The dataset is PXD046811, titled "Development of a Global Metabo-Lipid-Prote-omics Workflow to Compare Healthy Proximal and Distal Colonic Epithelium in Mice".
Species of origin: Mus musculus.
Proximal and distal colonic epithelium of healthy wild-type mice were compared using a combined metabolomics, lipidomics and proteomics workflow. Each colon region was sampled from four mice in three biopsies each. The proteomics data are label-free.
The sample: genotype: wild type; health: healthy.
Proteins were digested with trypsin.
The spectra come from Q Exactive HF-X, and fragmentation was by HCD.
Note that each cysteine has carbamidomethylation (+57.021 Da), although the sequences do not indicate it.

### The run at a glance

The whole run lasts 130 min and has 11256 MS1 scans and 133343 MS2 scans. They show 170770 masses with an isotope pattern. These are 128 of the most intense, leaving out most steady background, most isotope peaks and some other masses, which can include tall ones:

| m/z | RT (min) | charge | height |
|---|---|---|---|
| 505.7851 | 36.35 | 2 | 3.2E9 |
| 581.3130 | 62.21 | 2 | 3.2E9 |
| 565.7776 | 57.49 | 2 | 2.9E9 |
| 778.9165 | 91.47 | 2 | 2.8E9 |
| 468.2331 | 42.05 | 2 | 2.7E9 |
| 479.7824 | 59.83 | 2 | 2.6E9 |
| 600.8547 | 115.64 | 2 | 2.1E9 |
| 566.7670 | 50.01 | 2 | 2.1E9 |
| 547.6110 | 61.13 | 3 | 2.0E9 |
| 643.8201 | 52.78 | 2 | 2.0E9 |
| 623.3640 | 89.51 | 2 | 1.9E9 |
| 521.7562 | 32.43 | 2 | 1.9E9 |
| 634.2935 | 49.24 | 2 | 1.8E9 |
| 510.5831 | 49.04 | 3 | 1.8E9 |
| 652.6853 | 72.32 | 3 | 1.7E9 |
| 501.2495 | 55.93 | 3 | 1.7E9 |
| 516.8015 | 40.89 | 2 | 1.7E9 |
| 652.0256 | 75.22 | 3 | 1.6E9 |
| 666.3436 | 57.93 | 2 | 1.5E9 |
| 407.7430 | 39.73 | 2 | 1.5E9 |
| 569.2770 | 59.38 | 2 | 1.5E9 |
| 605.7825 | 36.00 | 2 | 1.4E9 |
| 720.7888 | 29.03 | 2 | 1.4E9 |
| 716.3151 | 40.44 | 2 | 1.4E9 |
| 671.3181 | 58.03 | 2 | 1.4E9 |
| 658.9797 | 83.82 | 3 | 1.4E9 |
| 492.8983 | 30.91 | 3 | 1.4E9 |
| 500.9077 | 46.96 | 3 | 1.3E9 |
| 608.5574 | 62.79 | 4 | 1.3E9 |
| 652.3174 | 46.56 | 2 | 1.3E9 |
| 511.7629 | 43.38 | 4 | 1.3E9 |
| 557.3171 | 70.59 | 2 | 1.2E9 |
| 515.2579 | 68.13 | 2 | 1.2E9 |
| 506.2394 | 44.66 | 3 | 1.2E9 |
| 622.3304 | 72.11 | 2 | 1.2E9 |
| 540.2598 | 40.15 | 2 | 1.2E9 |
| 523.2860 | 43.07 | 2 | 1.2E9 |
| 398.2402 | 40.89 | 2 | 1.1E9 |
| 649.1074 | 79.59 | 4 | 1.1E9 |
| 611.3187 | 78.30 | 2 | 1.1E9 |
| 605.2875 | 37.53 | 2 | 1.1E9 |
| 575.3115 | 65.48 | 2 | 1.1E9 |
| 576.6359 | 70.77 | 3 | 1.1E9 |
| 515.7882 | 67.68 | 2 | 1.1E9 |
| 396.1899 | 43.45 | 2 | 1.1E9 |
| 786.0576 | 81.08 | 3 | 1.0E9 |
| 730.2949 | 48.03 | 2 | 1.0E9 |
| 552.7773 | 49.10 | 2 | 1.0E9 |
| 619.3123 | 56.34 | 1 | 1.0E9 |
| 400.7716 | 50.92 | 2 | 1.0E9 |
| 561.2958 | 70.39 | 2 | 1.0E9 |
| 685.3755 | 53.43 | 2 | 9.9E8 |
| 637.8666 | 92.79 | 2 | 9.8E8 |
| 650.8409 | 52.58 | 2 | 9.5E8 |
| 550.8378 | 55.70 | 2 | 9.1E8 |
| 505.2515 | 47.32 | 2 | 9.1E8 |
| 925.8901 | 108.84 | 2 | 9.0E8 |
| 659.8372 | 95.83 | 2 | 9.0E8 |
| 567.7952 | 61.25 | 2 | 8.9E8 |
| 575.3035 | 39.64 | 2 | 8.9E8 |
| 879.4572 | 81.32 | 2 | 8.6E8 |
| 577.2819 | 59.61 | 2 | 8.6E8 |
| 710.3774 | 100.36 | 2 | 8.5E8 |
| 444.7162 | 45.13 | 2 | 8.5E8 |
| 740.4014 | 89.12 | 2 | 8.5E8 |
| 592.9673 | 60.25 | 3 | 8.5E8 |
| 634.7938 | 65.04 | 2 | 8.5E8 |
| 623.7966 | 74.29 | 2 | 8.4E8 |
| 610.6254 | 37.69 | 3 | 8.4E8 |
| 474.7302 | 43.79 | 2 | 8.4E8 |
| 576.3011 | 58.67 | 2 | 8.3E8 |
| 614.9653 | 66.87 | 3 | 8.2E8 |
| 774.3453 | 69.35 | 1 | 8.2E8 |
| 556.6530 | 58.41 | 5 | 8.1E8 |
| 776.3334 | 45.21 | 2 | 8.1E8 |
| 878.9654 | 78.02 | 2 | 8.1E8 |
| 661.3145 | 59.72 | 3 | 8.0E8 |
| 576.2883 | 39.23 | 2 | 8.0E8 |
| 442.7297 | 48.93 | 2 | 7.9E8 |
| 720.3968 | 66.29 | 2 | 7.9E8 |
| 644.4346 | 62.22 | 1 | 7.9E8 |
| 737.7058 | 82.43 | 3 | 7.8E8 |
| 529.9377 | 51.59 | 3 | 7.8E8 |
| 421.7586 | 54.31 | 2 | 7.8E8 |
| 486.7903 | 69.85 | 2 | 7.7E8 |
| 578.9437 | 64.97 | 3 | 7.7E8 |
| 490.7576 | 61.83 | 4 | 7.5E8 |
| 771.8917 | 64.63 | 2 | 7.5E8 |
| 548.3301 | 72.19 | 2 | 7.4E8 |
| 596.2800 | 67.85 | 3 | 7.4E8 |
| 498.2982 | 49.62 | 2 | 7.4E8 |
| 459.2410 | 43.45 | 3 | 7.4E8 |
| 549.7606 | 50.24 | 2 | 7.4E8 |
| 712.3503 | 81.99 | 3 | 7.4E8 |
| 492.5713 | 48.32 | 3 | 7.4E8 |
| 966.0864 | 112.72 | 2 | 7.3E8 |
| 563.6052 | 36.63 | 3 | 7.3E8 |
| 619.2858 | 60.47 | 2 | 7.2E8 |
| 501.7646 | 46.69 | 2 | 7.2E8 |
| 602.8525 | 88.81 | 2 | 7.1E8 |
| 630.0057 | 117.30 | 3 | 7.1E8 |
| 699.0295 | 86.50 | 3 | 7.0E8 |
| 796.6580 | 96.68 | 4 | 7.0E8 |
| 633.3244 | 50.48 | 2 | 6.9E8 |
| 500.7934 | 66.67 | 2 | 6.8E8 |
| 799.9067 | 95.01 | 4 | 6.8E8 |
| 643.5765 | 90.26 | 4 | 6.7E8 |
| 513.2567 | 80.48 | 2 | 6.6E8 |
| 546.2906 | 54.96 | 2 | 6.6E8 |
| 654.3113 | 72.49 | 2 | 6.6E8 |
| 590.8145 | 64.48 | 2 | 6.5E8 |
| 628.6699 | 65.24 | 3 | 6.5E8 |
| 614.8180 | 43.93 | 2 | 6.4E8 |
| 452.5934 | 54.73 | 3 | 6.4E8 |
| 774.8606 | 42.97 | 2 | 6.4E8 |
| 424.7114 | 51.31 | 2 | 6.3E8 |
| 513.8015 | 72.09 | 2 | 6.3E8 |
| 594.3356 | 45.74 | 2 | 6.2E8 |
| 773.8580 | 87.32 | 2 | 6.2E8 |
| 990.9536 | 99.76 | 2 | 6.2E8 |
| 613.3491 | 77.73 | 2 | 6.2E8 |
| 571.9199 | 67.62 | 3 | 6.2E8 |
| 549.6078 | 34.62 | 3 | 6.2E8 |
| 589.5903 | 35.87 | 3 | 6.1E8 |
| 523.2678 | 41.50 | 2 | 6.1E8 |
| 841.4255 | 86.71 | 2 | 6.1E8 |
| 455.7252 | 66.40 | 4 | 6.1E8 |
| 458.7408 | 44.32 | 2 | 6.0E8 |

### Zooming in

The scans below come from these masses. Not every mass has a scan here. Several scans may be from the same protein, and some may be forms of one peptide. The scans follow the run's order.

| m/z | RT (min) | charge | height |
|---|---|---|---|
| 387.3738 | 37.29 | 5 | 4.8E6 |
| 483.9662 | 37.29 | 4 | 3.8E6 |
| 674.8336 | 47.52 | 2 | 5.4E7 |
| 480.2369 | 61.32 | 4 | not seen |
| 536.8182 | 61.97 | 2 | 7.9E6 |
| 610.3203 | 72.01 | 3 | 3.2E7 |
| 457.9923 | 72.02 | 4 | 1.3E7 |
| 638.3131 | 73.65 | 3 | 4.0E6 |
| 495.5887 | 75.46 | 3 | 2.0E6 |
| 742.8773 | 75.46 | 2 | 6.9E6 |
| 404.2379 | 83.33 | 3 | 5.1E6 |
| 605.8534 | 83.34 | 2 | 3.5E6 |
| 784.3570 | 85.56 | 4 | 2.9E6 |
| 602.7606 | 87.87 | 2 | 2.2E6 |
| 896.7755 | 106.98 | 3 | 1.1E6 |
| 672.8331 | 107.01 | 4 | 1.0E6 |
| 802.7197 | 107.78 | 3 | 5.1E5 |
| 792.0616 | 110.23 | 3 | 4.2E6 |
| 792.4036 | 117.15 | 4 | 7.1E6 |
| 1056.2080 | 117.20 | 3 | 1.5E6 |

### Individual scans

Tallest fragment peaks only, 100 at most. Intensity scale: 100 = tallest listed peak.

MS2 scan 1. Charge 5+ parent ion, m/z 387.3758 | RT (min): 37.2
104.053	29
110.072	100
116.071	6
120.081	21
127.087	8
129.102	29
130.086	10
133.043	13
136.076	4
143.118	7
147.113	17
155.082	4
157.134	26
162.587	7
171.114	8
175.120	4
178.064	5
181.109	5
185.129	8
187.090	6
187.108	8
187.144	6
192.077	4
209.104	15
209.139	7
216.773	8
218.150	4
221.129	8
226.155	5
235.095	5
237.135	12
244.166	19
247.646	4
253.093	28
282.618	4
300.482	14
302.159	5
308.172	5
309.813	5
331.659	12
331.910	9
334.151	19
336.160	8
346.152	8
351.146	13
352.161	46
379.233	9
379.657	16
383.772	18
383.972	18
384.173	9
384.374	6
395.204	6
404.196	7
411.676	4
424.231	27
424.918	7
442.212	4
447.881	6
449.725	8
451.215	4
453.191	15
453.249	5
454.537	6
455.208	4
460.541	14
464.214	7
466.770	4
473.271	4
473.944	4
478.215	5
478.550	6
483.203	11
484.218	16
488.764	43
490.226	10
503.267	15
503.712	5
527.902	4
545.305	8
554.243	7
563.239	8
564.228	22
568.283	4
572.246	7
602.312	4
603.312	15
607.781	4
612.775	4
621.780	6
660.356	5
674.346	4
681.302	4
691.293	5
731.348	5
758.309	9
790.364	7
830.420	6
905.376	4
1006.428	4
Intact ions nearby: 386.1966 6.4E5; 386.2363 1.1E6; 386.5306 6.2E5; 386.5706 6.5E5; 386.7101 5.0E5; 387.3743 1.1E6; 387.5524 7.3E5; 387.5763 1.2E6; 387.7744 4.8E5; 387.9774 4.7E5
Best match: HDVMAHVHTFGHCCPK
Posterior probability: 0.99
Matched peaks: 110.072 = Imm-H, 352.161 = b3, 129.102 = y1-18, 104.053 = Imm-M, 253.093 = b2, 564.228 = y4, 120.081 = Imm-F, 244.166 = y2, 334.151 = b3-18, 383.772 = precursor-18^5, 383.972 = precursor-17^5, 147.113 = y1, 484.218 = y12^3, 379.657 = y6^2, 209.104 = int AH, 453.191 = y7^2, 460.541 = y11^3, 133.043 = Imm-C(cam), 351.146 = y5^2, 237.135 = int HV, 483.203 = b4, 130.086 = y1-17, 758.309 = y6, 384.173 = precursor-17^5 M+1, 346.152 = b6^2, 563.239 = y9-18^2, 404.196 = y3, 554.243 = b5, 572.246 = y9^2, 209.139 = int HV-28, 790.364 = b7, 464.214 = b8^2, 384.374 = precursor-17^5 M+2, 621.780 = y10^2, 309.813 = b8^3, 691.293 = b6, 181.109 = int AH-28, 308.172 = int AHV, 226.155 = y2-18, 503.712 = y8^2, 612.775 = y10-18^2, 455.208 = b8-18^2, 1006.428 = y8, 282.618 = y4^2, 527.902 = y13^3, 607.781 = b11-18^2, 681.302 = y11-18^2, 905.376 = y7

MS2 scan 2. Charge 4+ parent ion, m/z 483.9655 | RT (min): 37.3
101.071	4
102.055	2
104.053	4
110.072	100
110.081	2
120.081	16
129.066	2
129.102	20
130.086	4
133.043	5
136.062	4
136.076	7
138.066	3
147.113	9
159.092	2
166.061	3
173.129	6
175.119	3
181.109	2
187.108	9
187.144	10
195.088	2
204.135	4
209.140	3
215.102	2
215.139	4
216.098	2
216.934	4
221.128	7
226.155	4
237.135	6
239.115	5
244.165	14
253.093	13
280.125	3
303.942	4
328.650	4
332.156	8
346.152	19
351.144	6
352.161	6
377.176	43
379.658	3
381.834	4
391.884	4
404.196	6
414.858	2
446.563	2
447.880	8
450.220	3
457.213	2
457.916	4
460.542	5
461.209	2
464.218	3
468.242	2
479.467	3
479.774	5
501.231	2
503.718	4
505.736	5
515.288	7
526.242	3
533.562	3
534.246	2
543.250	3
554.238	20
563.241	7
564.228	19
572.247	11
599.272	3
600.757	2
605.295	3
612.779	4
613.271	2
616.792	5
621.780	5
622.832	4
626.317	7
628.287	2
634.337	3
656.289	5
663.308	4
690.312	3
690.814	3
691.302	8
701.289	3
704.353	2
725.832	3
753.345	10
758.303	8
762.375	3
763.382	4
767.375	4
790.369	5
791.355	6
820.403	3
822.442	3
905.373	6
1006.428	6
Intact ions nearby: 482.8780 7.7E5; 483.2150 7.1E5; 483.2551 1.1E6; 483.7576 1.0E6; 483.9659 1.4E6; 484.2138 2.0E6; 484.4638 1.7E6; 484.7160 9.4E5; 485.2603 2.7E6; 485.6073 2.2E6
Same neutral mass as scan 1, in a different charge state and at about the same time. Shared peaks include that scan's y6, y6^2, y7, y8, y8^2, y9^2, y10^2 and y11^3.
Best match: HDVMAHVHTFGHCCPK
Posterior probability: 0.99
Matched peaks: 110.072 = Imm-H, 129.102 = y1-18, 554.238 = b5, 346.152 = b6^2, 564.228 = y4, 120.081 = Imm-F, 244.165 = y2, 253.093 = b2, 572.247 = y9^2, 187.108 = int DV-28, 147.113 = y1, 691.302 = b6, 758.303 = y6, 563.241 = y9-18^2, 352.161 = b3, 351.144 = y5^2, 237.135 = int HV, 404.196 = y3, 905.373 = y7, 1006.428 = y8, 791.355 = y13^2, 505.736 = b9-18^2, 460.542 = y11^3, 239.115 = int HT, 616.792 = b11^2, 133.043 = Imm-C(cam), 621.780 = y10^2, 790.369 = b7, 130.086 = y1-17, 663.308 = a6, 503.718 = y8^2, 612.779 = y10-18^2, 381.834 = y9^3, 104.053 = Imm-M, 226.155 = y2-18, 701.289 = y5, 379.658 = y6^2, 479.467 = precursor-18^4, 725.832 = y12^2, 209.140 = int HV-28, 464.218 = b8^2, 762.375 = a7, 526.242 = a5, 690.814 = y11^2 M+1, 690.312 = y11^2, 599.272 = y15^3, 414.858 = y10^3, 195.088 = int GH, 215.102 = int DV, 457.213 = b12^3, 613.271 = y10-17^2

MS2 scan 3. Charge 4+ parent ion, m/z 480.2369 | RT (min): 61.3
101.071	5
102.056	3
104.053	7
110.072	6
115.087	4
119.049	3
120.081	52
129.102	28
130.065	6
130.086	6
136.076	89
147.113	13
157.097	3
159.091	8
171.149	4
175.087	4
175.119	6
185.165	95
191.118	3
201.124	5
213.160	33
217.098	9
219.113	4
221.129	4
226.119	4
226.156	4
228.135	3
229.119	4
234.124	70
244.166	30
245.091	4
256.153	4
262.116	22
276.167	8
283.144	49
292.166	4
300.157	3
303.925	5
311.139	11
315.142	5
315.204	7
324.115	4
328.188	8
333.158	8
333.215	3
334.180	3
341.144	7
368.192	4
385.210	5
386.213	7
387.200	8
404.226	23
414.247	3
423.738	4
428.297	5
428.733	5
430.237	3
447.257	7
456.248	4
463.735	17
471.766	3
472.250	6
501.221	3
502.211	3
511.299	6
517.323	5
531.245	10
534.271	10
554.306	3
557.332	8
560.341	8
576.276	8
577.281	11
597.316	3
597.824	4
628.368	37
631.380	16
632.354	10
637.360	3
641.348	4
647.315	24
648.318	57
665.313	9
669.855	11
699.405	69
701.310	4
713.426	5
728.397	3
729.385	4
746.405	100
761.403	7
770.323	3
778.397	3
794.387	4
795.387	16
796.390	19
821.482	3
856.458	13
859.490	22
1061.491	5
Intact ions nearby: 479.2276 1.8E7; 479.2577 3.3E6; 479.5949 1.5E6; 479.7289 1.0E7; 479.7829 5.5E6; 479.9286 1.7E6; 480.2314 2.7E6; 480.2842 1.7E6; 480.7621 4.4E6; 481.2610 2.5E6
Best match: YKAPDHWYPQDLQTR
Posterior probability: 0.90
Matched peaks: 136.076 = Imm-Y, 404.226 = y3, 531.245 = b8^2, 276.167 = y2, 159.091 = Imm-W, 387.200 = y3-17, 386.213 = y3-18, 175.119 = y1, 110.072 = Imm-H, 101.071 = Imm-Q, 1061.491 = b8, 292.166 = b2, 701.310 = b11^2
Probably mixed in: VLDALNSVK/2 at m/z 479.78, with 147.113 = y1, 213.160 = b2, 328.188 = b3, 333.215 = y3, 447.257 = y4, 560.341 = y5, 631.380 = y6, 746.405 = y7, 859.490 = y8

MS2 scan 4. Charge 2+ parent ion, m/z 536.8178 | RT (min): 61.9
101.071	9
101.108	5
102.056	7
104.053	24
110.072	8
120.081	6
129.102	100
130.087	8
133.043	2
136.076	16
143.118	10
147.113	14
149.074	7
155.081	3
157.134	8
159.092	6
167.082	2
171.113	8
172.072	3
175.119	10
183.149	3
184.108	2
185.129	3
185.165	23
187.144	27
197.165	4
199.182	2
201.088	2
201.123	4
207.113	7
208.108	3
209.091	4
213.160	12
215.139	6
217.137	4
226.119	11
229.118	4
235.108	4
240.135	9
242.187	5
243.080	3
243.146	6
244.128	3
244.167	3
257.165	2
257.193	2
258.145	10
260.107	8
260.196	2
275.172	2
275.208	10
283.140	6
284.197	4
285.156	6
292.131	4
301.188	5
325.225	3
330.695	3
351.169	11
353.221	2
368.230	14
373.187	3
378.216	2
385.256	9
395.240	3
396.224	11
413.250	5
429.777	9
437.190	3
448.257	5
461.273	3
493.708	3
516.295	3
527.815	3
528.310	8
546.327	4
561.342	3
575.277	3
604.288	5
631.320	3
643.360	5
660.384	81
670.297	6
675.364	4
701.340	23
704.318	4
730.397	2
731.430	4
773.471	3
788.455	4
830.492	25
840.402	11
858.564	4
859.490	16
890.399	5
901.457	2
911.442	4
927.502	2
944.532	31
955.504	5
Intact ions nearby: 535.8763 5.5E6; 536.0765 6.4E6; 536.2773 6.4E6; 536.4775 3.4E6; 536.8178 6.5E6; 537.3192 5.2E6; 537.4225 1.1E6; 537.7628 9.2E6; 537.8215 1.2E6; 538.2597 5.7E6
Best match: KNGIPFQLR
Posterior probability: 0.99
Matched peaks: 660.384 = y5, 944.532 = y8, 830.492 = y7, 226.119 = b2-17, 396.224 = b4-17, 175.119 = y1, 101.071 = Imm-Q, 385.256 = a4, 528.310 = precursor-17^2, 285.156 = int NGI, 283.140 = b3-17, 120.081 = Imm-F, 243.146 = b2, 101.108 = a1, 413.250 = b4, 643.360 = y5-17, 373.187 = int PFQ, 395.240 = b4-18, 527.815 = precursor-18^2, 330.695 = y5^2, 773.471 = y6, 927.502 = y8-17
Probably mixed in: LVALETGIQK/2 at m/z 536.32, with 147.113 = y1, 213.160 = b2, 275.172 = y2, 284.197 = b3, 546.327 = y5, 675.364 = y6, 788.455 = y7, 859.490 = y8

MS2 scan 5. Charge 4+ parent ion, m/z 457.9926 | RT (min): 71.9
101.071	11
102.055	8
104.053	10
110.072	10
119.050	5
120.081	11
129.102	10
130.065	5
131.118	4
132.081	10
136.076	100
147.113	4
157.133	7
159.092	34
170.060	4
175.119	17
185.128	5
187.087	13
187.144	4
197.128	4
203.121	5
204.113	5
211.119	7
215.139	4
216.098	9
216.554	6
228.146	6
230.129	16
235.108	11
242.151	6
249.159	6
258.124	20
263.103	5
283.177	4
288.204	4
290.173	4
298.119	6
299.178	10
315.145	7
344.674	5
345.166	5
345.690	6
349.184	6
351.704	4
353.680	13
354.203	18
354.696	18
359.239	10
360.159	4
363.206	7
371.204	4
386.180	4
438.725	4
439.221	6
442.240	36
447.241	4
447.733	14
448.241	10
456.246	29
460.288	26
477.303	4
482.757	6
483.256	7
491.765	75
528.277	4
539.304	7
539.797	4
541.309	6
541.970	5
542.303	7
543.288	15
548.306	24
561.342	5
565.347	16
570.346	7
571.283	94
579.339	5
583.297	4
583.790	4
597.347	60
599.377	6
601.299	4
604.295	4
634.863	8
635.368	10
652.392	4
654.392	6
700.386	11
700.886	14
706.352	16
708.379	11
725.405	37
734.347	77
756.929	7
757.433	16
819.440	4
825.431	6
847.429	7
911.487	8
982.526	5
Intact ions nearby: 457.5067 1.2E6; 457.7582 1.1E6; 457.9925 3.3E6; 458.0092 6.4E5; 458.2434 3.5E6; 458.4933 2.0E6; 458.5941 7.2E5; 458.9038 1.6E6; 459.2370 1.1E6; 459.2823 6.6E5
Best match: ARVDEYLAWQHTALR
Posterior probability: 0.99
Matched peaks: 136.076 = Imm-Y, 571.283 = b5, 734.347 = b6, 491.765 = y8^2, 597.347 = y5, 725.405 = y6, 442.240 = b4, 159.092 = Imm-W, 456.246 = y7^2, 460.288 = y4, 548.306 = y9^2, 258.124 = int AW, 354.696 = y6-17^2, 354.203 = y6-18^2, 175.119 = y1, 706.352 = a6, 230.129 = int AW-28, 543.288 = a5, 447.733 = y7-17^2, 101.071 = Imm-Q, 708.379 = y6-17, 299.178 = y5^2, 110.072 = Imm-H, 359.239 = y3, 911.487 = y7, 102.055 = Imm-E, 157.133 = int LA-28, 315.145 = int WQ, 847.429 = b7, 483.256 = y8-17^2, 211.119 = b2-17, 363.206 = y6^2, 539.304 = y9-18^2, 482.757 = y8-18^2, 228.146 = b2, 579.339 = y5-18, 185.128 = int LA, 982.526 = y8, 819.440 = a7, 290.173 = y5-18^2, 371.204 = int RVD, 386.180 = int AWQ, 447.241 = y7-18^2, 288.204 = y2, 539.797 = y9-17^2

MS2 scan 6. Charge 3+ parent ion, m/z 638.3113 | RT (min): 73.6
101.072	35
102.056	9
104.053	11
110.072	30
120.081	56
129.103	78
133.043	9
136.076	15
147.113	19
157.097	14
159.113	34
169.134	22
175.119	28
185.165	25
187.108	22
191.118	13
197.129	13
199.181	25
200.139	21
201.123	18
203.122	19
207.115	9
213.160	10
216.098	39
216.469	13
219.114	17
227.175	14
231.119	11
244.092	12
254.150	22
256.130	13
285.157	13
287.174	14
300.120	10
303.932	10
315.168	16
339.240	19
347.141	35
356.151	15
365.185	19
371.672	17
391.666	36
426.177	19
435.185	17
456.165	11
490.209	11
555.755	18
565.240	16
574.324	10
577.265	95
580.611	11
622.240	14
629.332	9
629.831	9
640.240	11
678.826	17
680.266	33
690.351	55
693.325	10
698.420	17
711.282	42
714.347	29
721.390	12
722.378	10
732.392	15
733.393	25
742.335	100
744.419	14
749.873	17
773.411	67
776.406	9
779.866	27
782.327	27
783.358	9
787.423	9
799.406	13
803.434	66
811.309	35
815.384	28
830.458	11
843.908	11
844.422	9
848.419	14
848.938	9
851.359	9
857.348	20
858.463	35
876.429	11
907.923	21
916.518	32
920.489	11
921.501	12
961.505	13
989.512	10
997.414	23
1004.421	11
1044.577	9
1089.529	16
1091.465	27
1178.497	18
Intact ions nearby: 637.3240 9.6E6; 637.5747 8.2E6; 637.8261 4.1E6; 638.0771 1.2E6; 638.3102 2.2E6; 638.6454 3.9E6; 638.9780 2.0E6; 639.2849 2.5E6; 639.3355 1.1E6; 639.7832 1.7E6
Best match: HCASPSAASQLILPDSMK
Posterior probability: 0.99
Matched peaks: 577.265 = y5, 129.103 = y1-18, 803.434 = y7, 690.351 = y6, 711.282 = b7, 391.666 = b8^2, 101.072 = Imm-Q, 347.141 = b7-18^2, 916.518 = y8, 110.072 = Imm-H, 782.327 = b8, 997.414 = b10, 426.177 = b9-18^2, 365.185 = y3, 147.113 = y1, 555.755 = b11^2, 435.185 = b9^2, 356.151 = b7^2, 622.240 = b6-18, 256.130 = int ASP, 799.406 = y16-18^2, 104.053 = Imm-M, 490.209 = b10-18^2, 456.165 = b4, 300.120 = int PDS, 133.043 = Imm-C(cam), 851.359 = b9-18, 1044.577 = y9
Probably mixed in: GVNKEFTVNIMDTCER/3 at m/z 638.30, with 157.097 = b2, 175.119 = y1, 565.240 = y4, 680.266 = y5, 811.309 = y6, 989.512 = b9

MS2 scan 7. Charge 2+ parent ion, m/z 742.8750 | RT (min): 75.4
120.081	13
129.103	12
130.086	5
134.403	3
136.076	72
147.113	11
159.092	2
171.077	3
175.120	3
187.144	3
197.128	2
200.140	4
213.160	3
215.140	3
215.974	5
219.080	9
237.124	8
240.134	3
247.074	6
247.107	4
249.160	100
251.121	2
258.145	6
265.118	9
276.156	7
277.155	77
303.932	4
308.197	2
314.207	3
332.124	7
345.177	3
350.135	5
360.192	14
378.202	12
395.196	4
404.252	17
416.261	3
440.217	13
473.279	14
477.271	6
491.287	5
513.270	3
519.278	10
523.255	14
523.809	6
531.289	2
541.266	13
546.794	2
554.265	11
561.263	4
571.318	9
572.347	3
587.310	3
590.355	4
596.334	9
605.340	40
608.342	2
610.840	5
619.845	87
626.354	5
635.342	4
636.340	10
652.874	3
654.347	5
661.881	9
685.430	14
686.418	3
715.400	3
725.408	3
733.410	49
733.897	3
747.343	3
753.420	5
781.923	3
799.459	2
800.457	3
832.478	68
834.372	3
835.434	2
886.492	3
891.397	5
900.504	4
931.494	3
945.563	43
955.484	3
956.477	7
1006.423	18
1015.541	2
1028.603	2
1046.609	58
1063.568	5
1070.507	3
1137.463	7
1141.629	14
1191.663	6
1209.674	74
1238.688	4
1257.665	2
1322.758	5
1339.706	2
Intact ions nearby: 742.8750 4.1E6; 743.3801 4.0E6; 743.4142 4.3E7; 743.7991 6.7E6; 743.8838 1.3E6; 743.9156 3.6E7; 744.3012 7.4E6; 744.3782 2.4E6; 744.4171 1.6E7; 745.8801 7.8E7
Best match: DMPPLMDPALKEK
Posterior probability: 0.90
Matched peaks: 619.845 = y11^2, 404.252 = y3, 685.430 = y6, 1141.629 = y10, 129.103 = y1-18, 147.113 = y1, 554.265 = b5, 571.318 = y10^2, 219.080 = a2, 276.156 = y2, 247.074 = b2, 258.145 = y2-18, 610.840 = y11-18^2, 130.086 = y1-17, 1238.688 = y11, 931.494 = y8, 800.457 = y7
Probably mixed in: YLYTLVITDKEK/2 at m/z 743.41, with 277.155 = b2, 440.217 = b3, 519.278 = y4, 541.266 = b4, 654.347 = b5, 733.410 = y6, 753.420 = b6, 832.478 = y7, 945.563 = y8, 1046.609 = y9, 1209.674 = y10, 1322.758 = y11

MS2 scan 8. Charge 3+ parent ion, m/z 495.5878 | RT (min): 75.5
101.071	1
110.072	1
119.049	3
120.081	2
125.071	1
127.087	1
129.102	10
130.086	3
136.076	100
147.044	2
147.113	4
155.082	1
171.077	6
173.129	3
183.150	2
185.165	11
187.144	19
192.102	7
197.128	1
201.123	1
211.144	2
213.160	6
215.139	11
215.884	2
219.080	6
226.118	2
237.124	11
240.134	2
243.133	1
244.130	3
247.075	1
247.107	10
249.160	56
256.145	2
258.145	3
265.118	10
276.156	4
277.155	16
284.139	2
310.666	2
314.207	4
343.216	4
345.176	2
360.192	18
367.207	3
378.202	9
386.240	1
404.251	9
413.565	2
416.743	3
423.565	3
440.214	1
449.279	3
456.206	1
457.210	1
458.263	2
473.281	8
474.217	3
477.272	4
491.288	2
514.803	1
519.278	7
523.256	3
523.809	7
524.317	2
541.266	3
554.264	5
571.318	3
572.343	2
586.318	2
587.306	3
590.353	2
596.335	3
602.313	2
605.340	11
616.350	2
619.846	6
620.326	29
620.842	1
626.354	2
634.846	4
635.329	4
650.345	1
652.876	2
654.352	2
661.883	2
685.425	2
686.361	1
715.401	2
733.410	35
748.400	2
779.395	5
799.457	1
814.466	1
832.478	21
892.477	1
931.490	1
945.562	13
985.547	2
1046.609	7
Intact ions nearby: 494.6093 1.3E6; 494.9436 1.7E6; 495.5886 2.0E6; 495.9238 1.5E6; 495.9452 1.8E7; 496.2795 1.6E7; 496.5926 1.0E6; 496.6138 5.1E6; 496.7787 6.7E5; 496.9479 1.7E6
Same neutral mass as scan 7, in a different charge state and at about the same time. Shared peaks include that scan's b5, y1, y2, y3, y6, y8, y10^2 and y11^2.
Best match: DMPPLMDPALKEK
Posterior probability: 0.90
Matched peaks: 129.102 = y1-18, 404.251 = y3, 619.846 = y11^2, 219.080 = a2, 554.264 = b5, 343.216 = y6^2, 147.113 = y1, 276.156 = y2, 571.318 = y10^2, 258.145 = y2-18, 130.086 = y1-17, 685.425 = y6, 413.565 = y11^3, 247.075 = b2, 386.240 = y3-18, 931.490 = y8
Probably mixed in: YLYTLVITDKEK/3 at m/z 495.95, with 277.155 = b2, 519.278 = y4, 541.266 = b4, 620.326 = y5, 654.352 = b5, 733.410 = y6, 832.478 = y7, 945.562 = y8, 1046.609 = y9

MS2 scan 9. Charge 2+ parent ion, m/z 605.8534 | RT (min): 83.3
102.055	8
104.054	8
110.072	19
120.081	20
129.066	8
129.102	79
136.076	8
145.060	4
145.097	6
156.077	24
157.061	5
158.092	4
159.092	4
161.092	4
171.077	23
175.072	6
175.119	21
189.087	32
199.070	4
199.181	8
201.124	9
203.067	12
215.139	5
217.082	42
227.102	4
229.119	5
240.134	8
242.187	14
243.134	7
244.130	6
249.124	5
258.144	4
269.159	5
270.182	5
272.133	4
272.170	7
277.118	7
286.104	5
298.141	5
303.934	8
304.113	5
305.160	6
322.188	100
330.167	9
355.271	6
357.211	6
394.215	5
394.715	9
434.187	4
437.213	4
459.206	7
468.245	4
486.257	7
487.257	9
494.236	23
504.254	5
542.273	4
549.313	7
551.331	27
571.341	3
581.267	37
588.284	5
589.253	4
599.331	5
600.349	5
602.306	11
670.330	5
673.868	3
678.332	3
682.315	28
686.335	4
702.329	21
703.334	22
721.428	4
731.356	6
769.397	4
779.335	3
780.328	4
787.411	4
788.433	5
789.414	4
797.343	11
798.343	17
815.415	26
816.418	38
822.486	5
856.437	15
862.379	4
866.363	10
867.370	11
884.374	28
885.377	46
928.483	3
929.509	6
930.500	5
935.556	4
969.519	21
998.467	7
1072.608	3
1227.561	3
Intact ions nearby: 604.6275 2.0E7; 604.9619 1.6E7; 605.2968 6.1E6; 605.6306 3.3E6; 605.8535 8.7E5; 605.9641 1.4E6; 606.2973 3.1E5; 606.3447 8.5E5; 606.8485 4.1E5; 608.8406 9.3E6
Best match: LKLSVQCLLH
Posterior probability: 0.90
Matched peaks: 156.077 = y1, 969.519 = y8, 110.072 = Imm-H, 856.437 = y7, 242.187 = b2, 549.313 = y9^2, 355.271 = b3, 269.159 = y2, 670.330 = y5, 769.397 = y6, 542.273 = y4
Probably mixed in: TDLEKDIISDTSGDFR/3 at m/z 604.63, with 175.119 = y1, 217.082 = b2, 322.188 = y2, 330.167 = b3, 437.213 = y3, 459.206 = b4, 494.236 = y4, 581.267 = y5, 682.315 = y6, 702.329 = b6, 797.343 = y7, 815.415 = b7, 884.374 = y8

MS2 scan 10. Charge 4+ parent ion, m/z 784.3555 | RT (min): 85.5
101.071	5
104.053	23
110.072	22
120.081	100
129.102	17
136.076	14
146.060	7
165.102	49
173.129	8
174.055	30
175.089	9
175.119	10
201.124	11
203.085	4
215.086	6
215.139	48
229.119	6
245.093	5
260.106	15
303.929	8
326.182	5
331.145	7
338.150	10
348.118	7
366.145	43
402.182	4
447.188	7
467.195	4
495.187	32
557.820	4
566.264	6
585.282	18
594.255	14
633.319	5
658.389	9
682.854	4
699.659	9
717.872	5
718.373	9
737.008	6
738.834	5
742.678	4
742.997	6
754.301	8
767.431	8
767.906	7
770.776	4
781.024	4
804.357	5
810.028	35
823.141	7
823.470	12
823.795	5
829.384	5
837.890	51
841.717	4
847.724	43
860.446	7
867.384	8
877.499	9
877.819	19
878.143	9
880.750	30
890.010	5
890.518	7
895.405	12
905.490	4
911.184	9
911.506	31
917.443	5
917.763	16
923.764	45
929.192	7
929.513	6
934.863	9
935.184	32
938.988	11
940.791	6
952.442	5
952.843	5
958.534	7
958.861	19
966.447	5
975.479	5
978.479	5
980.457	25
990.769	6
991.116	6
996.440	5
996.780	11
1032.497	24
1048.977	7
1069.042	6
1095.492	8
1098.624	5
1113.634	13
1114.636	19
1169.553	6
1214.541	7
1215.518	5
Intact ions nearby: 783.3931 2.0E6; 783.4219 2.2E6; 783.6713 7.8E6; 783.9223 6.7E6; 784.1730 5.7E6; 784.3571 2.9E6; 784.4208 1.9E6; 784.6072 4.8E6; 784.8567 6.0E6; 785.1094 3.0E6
Best match: FW(+31.99)EVISDEHGIDPTGSYHGDSDLQLER
Posterior probability: 0.90
Matched peaks: 120.081 = Imm-F, 837.890 = y15^2, 923.764 = y25^3, 366.145 = b2, 847.724 = y23^3, 810.028 = y22^3, 495.187 = b3, 880.750 = y24^3, 980.457 = y18^2, 1032.497 = y9, 110.072 = Imm-H, 585.282 = y10^2, 136.076 = Imm-Y, 594.255 = b4, 895.405 = y16^2, 996.780 = y26^3 M+1, 201.124 = int IS, 175.119 = y1, 338.150 = a2, 699.659 = y19^3, 658.389 = y5, 173.129 = int IS-28, 348.118 = int W(+31.99)E, 1048.977 = y19^2, 1214.541 = y22^2, 447.188 = int W(+31.99)EV, 860.446 = y7, 1169.553 = y10, 229.119 = int EV, 566.264 = a4, 738.834 = y13^2, 996.440 = y26^3, 101.071 = Imm-Q, 975.479 = y8, 829.384 = y15-17^2, 742.678 = y20^3, 467.195 = a3, 781.024 = y21^3

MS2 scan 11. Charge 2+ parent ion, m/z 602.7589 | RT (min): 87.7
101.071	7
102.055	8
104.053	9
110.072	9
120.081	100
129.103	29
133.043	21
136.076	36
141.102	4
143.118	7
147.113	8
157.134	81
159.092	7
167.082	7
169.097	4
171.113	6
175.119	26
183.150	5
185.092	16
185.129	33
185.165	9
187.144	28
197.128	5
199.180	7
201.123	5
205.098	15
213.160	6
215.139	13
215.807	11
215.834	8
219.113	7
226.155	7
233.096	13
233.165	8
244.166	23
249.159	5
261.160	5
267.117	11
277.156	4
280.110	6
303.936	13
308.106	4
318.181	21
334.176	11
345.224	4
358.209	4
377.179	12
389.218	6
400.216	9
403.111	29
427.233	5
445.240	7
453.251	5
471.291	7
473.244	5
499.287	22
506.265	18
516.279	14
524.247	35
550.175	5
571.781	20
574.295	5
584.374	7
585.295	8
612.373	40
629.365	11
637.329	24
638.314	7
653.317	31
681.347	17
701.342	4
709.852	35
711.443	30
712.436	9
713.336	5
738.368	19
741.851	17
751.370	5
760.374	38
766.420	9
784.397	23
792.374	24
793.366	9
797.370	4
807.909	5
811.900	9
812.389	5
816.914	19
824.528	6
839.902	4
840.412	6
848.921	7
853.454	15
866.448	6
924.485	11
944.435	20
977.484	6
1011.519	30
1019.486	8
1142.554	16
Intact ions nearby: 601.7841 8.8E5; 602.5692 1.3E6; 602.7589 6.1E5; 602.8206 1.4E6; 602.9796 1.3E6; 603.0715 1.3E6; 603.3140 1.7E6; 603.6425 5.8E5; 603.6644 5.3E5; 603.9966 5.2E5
Best match: EMCFLFSDR
Posterior probability: 0.99
Matched peaks: 120.081 = Imm-F, 524.247 = y4, 403.111 = b3-18, 175.119 = y1, 637.329 = y5, 784.397 = y6, 133.043 = Imm-C(cam), 944.435 = y7, 233.096 = a2, 377.179 = y3, 104.053 = Imm-M, 102.055 = a1, 550.175 = b4-18
Probably mixed in: ALFGLYMSASHIASNPK/3 at m/z 602.98, with 147.113 = y1, 185.129 = b2, 244.166 = y2, 358.209 = y3, 389.218 = b4, 445.240 = y4, 516.279 = y5, 629.365 = y6, 766.420 = y7, 853.454 = y8, 924.485 = y9, 1011.519 = y10

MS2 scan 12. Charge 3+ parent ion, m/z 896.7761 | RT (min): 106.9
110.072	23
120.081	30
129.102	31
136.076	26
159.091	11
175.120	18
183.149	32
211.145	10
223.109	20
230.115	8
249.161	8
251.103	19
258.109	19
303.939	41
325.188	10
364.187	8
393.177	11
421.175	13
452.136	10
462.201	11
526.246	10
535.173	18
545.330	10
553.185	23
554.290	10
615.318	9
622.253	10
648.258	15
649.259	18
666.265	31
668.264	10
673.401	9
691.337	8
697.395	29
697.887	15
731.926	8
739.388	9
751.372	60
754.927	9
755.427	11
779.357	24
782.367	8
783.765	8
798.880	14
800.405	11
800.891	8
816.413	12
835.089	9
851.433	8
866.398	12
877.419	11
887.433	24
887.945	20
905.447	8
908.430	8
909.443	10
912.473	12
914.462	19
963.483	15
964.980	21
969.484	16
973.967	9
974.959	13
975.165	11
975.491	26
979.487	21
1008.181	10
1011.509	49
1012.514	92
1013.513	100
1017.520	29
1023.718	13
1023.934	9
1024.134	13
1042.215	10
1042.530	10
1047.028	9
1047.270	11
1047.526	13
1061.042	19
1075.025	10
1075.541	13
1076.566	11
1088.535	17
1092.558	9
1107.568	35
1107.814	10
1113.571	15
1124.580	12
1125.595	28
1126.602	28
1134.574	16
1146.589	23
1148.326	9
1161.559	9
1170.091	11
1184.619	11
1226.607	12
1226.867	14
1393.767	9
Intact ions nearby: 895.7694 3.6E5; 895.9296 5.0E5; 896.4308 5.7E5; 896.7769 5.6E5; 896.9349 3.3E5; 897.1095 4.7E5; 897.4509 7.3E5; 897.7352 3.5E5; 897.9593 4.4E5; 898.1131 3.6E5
Best match: ADAYFSPIHSQLEHLLDPSSFTGR
Posterior probability: 0.99
Matched peaks: 751.372 = y7, 120.081 = Imm-F, 1017.520 = y18^2, 136.076 = Imm-Y, 110.072 = Imm-H, 979.487 = y9, 1061.042 = y19^2, 258.109 = b3, 175.120 = y1, 969.484 = b17^2, 1134.574 = y20^2, 798.880 = b14^2, 1075.541 = y10-17, 421.175 = b4, 866.398 = y8, 912.473 = y16^2, 393.177 = a4, 800.405 = y14^2, 1092.558 = y10, 615.318 = y11^2, 230.115 = a3

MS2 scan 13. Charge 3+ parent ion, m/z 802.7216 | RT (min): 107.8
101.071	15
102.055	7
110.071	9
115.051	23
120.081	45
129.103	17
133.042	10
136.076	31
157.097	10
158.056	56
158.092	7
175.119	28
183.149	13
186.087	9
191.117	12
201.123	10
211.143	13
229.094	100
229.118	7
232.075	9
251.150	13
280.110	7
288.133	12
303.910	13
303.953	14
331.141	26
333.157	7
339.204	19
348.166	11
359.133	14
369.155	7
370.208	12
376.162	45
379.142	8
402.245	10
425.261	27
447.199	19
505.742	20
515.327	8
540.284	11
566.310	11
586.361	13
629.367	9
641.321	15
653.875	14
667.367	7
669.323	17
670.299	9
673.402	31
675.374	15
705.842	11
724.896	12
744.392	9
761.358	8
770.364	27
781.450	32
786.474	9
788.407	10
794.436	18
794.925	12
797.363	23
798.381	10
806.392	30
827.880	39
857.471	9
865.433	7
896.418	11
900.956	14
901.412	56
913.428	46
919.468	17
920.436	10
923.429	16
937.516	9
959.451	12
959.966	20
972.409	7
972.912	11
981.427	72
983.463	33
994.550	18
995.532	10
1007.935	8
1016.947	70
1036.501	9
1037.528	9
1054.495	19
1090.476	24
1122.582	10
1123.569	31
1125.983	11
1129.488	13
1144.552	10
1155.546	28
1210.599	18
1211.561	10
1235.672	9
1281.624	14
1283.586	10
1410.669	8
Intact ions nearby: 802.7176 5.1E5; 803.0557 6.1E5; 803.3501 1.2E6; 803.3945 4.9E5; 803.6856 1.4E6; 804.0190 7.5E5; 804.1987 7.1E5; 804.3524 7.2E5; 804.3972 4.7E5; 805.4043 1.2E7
Best match: HLMALTMDPLQTASVQW(+31.99)FER
Posterior probability: 0.85
Matched peaks: 913.428 = b8, 120.081 = Imm-F, 983.463 = y7, 1123.569 = b10, 175.119 = y1, 1155.546 = y9, 797.363 = y5, 505.742 = b9^2, 1054.495 = y8, 101.071 = Imm-Q, 251.150 = b2, 896.418 = y6, 566.310 = b5, 1283.586 = y10, 1036.501 = y8-18, 110.071 = Imm-H, 158.092 = y1-17, 667.367 = b6, 102.055 = Imm-E

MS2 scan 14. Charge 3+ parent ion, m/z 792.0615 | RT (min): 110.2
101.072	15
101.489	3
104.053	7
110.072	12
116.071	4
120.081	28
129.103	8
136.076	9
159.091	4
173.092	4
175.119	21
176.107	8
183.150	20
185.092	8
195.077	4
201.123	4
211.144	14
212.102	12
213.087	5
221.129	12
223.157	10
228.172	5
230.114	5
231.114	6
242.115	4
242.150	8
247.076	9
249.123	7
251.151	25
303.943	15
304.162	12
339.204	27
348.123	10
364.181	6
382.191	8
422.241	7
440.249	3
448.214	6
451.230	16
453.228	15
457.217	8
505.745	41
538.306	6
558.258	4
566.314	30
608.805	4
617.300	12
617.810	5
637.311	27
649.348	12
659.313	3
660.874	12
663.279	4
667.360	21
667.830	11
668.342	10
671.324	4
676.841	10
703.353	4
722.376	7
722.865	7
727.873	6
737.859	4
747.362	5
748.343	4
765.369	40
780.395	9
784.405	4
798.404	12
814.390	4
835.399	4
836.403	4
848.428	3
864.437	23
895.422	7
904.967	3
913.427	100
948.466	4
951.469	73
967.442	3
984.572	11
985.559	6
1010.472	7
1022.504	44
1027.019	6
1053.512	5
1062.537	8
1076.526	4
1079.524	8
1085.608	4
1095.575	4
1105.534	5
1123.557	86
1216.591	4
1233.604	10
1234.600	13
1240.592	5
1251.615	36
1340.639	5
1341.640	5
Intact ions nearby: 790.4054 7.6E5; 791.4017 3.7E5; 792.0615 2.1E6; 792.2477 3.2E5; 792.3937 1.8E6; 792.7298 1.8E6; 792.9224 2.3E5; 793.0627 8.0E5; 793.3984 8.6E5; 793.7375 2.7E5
Compared with scan 13, the neutral mass is about 31.98 Da lighter. The peaks in common include that scan's b2, b5, b6, b8, b9^2, b10 and y1. Shifted by that mass: that scan's y5 to 765.369, y6 to 864.437, y7 to 951.469, y8 to 1022.504.
Best match: HLMALTMDPLQTASVQWFER
Posterior probability: 0.99
Matched peaks: 913.427 = b8, 1123.557 = b10, 951.469 = y7, 1022.504 = y8, 505.745 = b9^2, 765.369 = y5, 1251.615 = b11, 566.314 = b5, 120.081 = Imm-F, 339.204 = int PLQ, 637.311 = y4, 251.151 = b2, 864.437 = y6, 667.360 = b6, 175.119 = y1, 183.150 = int PL-28, 451.230 = y3, 101.072 = Imm-Q, 453.228 = b4, 211.144 = int PL, 1234.600 = b11-17, 212.102 = int QT-18, 110.072 = Imm-H, 649.348 = b6-18, 304.162 = y2, 798.404 = b7, 667.830 = b12-18^2, 676.841 = b12^2, 223.157 = a2, 1233.604 = b11-18, 348.123 = int TMD, 247.076 = int MD, 780.395 = b7-18, 185.092 = int DP-28, 242.150 = int LQ, 382.191 = b3, 457.217 = b8^2, 895.422 = b8-18, 722.865 = y12-17^2, 1010.472 = b9, 104.053 = Imm-M, 722.376 = y12-18^2, 448.214 = b8-18^2, 364.181 = b3-18, 230.114 = int QT, 1053.512 = y18-18^2, 747.362 = y5-18, 213.087 = int DP, 703.353 = b13-18^2, 159.091 = Imm-W, 1095.575 = a10, 173.092 = int TA, 748.343 = y5-17, 440.249 = int PLQT

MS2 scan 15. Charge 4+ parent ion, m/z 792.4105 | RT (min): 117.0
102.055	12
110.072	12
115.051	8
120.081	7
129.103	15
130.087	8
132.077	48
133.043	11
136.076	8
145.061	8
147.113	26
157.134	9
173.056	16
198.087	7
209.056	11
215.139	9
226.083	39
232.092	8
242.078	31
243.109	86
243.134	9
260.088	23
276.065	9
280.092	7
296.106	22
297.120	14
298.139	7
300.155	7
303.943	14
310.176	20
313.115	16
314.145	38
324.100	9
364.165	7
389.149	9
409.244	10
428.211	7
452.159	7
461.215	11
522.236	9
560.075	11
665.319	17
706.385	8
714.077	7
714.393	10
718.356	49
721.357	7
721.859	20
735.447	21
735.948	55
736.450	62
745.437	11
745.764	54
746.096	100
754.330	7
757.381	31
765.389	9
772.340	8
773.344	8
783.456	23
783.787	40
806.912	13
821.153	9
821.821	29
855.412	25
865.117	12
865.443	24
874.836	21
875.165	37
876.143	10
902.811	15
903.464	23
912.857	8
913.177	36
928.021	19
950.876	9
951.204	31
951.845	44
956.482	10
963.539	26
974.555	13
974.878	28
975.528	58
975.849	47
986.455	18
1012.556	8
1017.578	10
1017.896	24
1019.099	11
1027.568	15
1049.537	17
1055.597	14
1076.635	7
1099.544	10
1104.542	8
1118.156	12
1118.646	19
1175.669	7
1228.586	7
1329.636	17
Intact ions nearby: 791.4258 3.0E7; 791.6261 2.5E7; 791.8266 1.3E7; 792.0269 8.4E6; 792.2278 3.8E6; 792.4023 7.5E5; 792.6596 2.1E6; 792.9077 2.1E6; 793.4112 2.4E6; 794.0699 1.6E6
Best match: NQAFLTGSHISVADLVAITELMHPVSAGCK
Posterior probability: 0.99
Matched peaks: 243.109 = b2, 718.356 = y7, 226.083 = b2-17, 314.145 = b3, 757.381 = y14^2, 147.113 = y1, 855.412 = y8, 721.859 = y13^2, 986.455 = y9, 1049.537 = y20^2, 1329.636 = y12, 665.319 = y12^2, 902.811 = y26^3, 129.103 = y1-18, 297.120 = b3-17, 806.912 = y15^2, 110.072 = Imm-H, 865.117 = y25^3, 102.055 = Imm-E, 461.215 = b4, 133.043 = Imm-C(cam), 956.482 = y18^2, 1099.544 = y10, 522.236 = y5, 130.087 = y1-17, 364.165 = y3, 300.155 = int ADL, 120.081 = Imm-F, 721.357 = b14^2, 428.211 = y8^2, 1228.586 = y11

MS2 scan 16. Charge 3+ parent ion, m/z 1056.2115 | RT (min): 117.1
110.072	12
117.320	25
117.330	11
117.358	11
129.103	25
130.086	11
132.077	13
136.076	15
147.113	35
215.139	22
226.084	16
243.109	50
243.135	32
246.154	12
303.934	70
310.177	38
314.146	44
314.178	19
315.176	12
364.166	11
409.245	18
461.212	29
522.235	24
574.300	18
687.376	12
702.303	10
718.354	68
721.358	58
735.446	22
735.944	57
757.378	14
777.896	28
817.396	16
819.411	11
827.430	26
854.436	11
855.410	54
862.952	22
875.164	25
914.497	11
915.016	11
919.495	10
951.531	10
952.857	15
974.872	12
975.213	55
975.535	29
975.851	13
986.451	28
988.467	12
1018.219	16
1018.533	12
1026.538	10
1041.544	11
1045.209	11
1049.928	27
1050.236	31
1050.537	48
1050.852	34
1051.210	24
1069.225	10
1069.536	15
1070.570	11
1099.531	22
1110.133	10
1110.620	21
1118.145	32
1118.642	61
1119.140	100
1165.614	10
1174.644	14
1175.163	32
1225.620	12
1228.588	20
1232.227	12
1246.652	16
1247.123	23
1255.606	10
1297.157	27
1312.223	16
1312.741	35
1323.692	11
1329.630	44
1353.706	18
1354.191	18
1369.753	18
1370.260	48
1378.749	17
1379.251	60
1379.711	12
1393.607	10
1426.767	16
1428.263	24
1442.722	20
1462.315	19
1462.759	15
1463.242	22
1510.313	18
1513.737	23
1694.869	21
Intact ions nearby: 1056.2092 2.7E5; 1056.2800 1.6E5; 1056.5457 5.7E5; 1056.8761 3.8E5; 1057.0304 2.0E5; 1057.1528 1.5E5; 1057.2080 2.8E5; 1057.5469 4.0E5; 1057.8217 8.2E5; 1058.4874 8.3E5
Same neutral mass as scan 15, in a different charge state and at about the same time. Shared peaks include that scan's y5, y7, y8, y9, y10, y11, y12 and y14^2.
Best match: NQAFLTGSHISVADLVAITELMHPVSAGCK
Posterior probability: 0.99
Matched peaks: 718.354 = y7, 721.358 = b14^2, 855.410 = y8, 243.109 = b2, 1050.537 = precursor-17^3, 1329.630 = y12, 314.146 = b3, 147.113 = y1, 461.212 = b4, 986.451 = y9, 777.896 = b15^2, 1297.157 = y25^2, 827.430 = b16^2, 129.103 = y1-18, 522.235 = y5, 1513.737 = y14, 862.952 = b17^2, 1099.531 = y10, 1228.588 = y11, 1442.722 = y13, 1353.706 = y26^2, 574.300 = b5, 226.084 = b2-17, 1246.652 = y24^2, 1069.536 = b10, 1462.759 = y28^2, 757.378 = y14^2, 110.072 = Imm-H, 1041.544 = a10, 854.436 = b17-17^2, 130.086 = y1-17, 819.411 = b8, 364.166 = y3, 1165.614 = y22-18^2, 919.495 = b18^2

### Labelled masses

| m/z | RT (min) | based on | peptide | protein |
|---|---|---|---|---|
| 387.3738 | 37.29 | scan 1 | HDVMAHVHTFGHCCPK | Adsl |
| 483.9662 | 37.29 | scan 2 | HDVMAHVHTFGHCCPK | Adsl |
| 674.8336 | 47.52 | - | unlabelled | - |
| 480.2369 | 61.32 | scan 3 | YKAPDHWYPQDLQTR | Gstt3 |
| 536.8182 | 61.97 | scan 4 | KNGIPFQLR | Gstt3 |
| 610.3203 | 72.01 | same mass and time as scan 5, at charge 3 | ARVDEYLAWQHTALR | Gstt3 |
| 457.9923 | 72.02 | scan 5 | ARVDEYLAWQHTALR | Gstt3 |
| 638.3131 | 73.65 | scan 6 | HCASPSAASQLILPDSMK | Sec24d |
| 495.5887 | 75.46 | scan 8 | DMPPLMDPALKEK | Gstt3 |
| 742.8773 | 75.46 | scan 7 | DMPPLMDPALKEK | Gstt3 |
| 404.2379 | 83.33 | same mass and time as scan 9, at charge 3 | LKLSVQCLLH | Gstt3 |
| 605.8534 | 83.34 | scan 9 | LKLSVQCLLH | Gstt3 |
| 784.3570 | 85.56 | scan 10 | FW(+31.99)EVISDEHGIDPTGSYHGDSDLQLER | Tubb2a (or a close relative) |
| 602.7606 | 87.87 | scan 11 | EMCFLFSDR | Adsl |
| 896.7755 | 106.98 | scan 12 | ADAYFSPIHSQLEHLLDPSSFTGR | Adsl |
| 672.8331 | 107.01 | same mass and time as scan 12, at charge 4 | ADAYFSPIHSQLEHLLDPSSFTGR | Adsl |
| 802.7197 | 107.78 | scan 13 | HLMALTMDPLQTASVQW(+31.99)FER | Adsl |
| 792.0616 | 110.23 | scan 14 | HLMALTMDPLQTASVQWFER | Adsl |
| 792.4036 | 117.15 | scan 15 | NQAFLTGSHISVADLVAITELMHPVSAGCK | Gstt3 |
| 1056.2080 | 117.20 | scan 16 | NQAFLTGSHISVADLVAITELMHPVSAGCK | Gstt3 |

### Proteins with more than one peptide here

- Scans 1, 2, 11, 12, 13 and 14: 4 peptides of Adenylosuccinate lyase (Adsl, P54822). These scans cover residues 25-33, 86-101, 310-329 and 429-452 of its 484 residues.
- Scans 3, 4, 5, 7, 8, 9, 15 and 16: 6 peptides of Glutathione S-transferase theta-3 (Gstt3, Q99L20). These scans cover residues 23-31, 78-107, 154-183 and 219-241 of its 241 residues.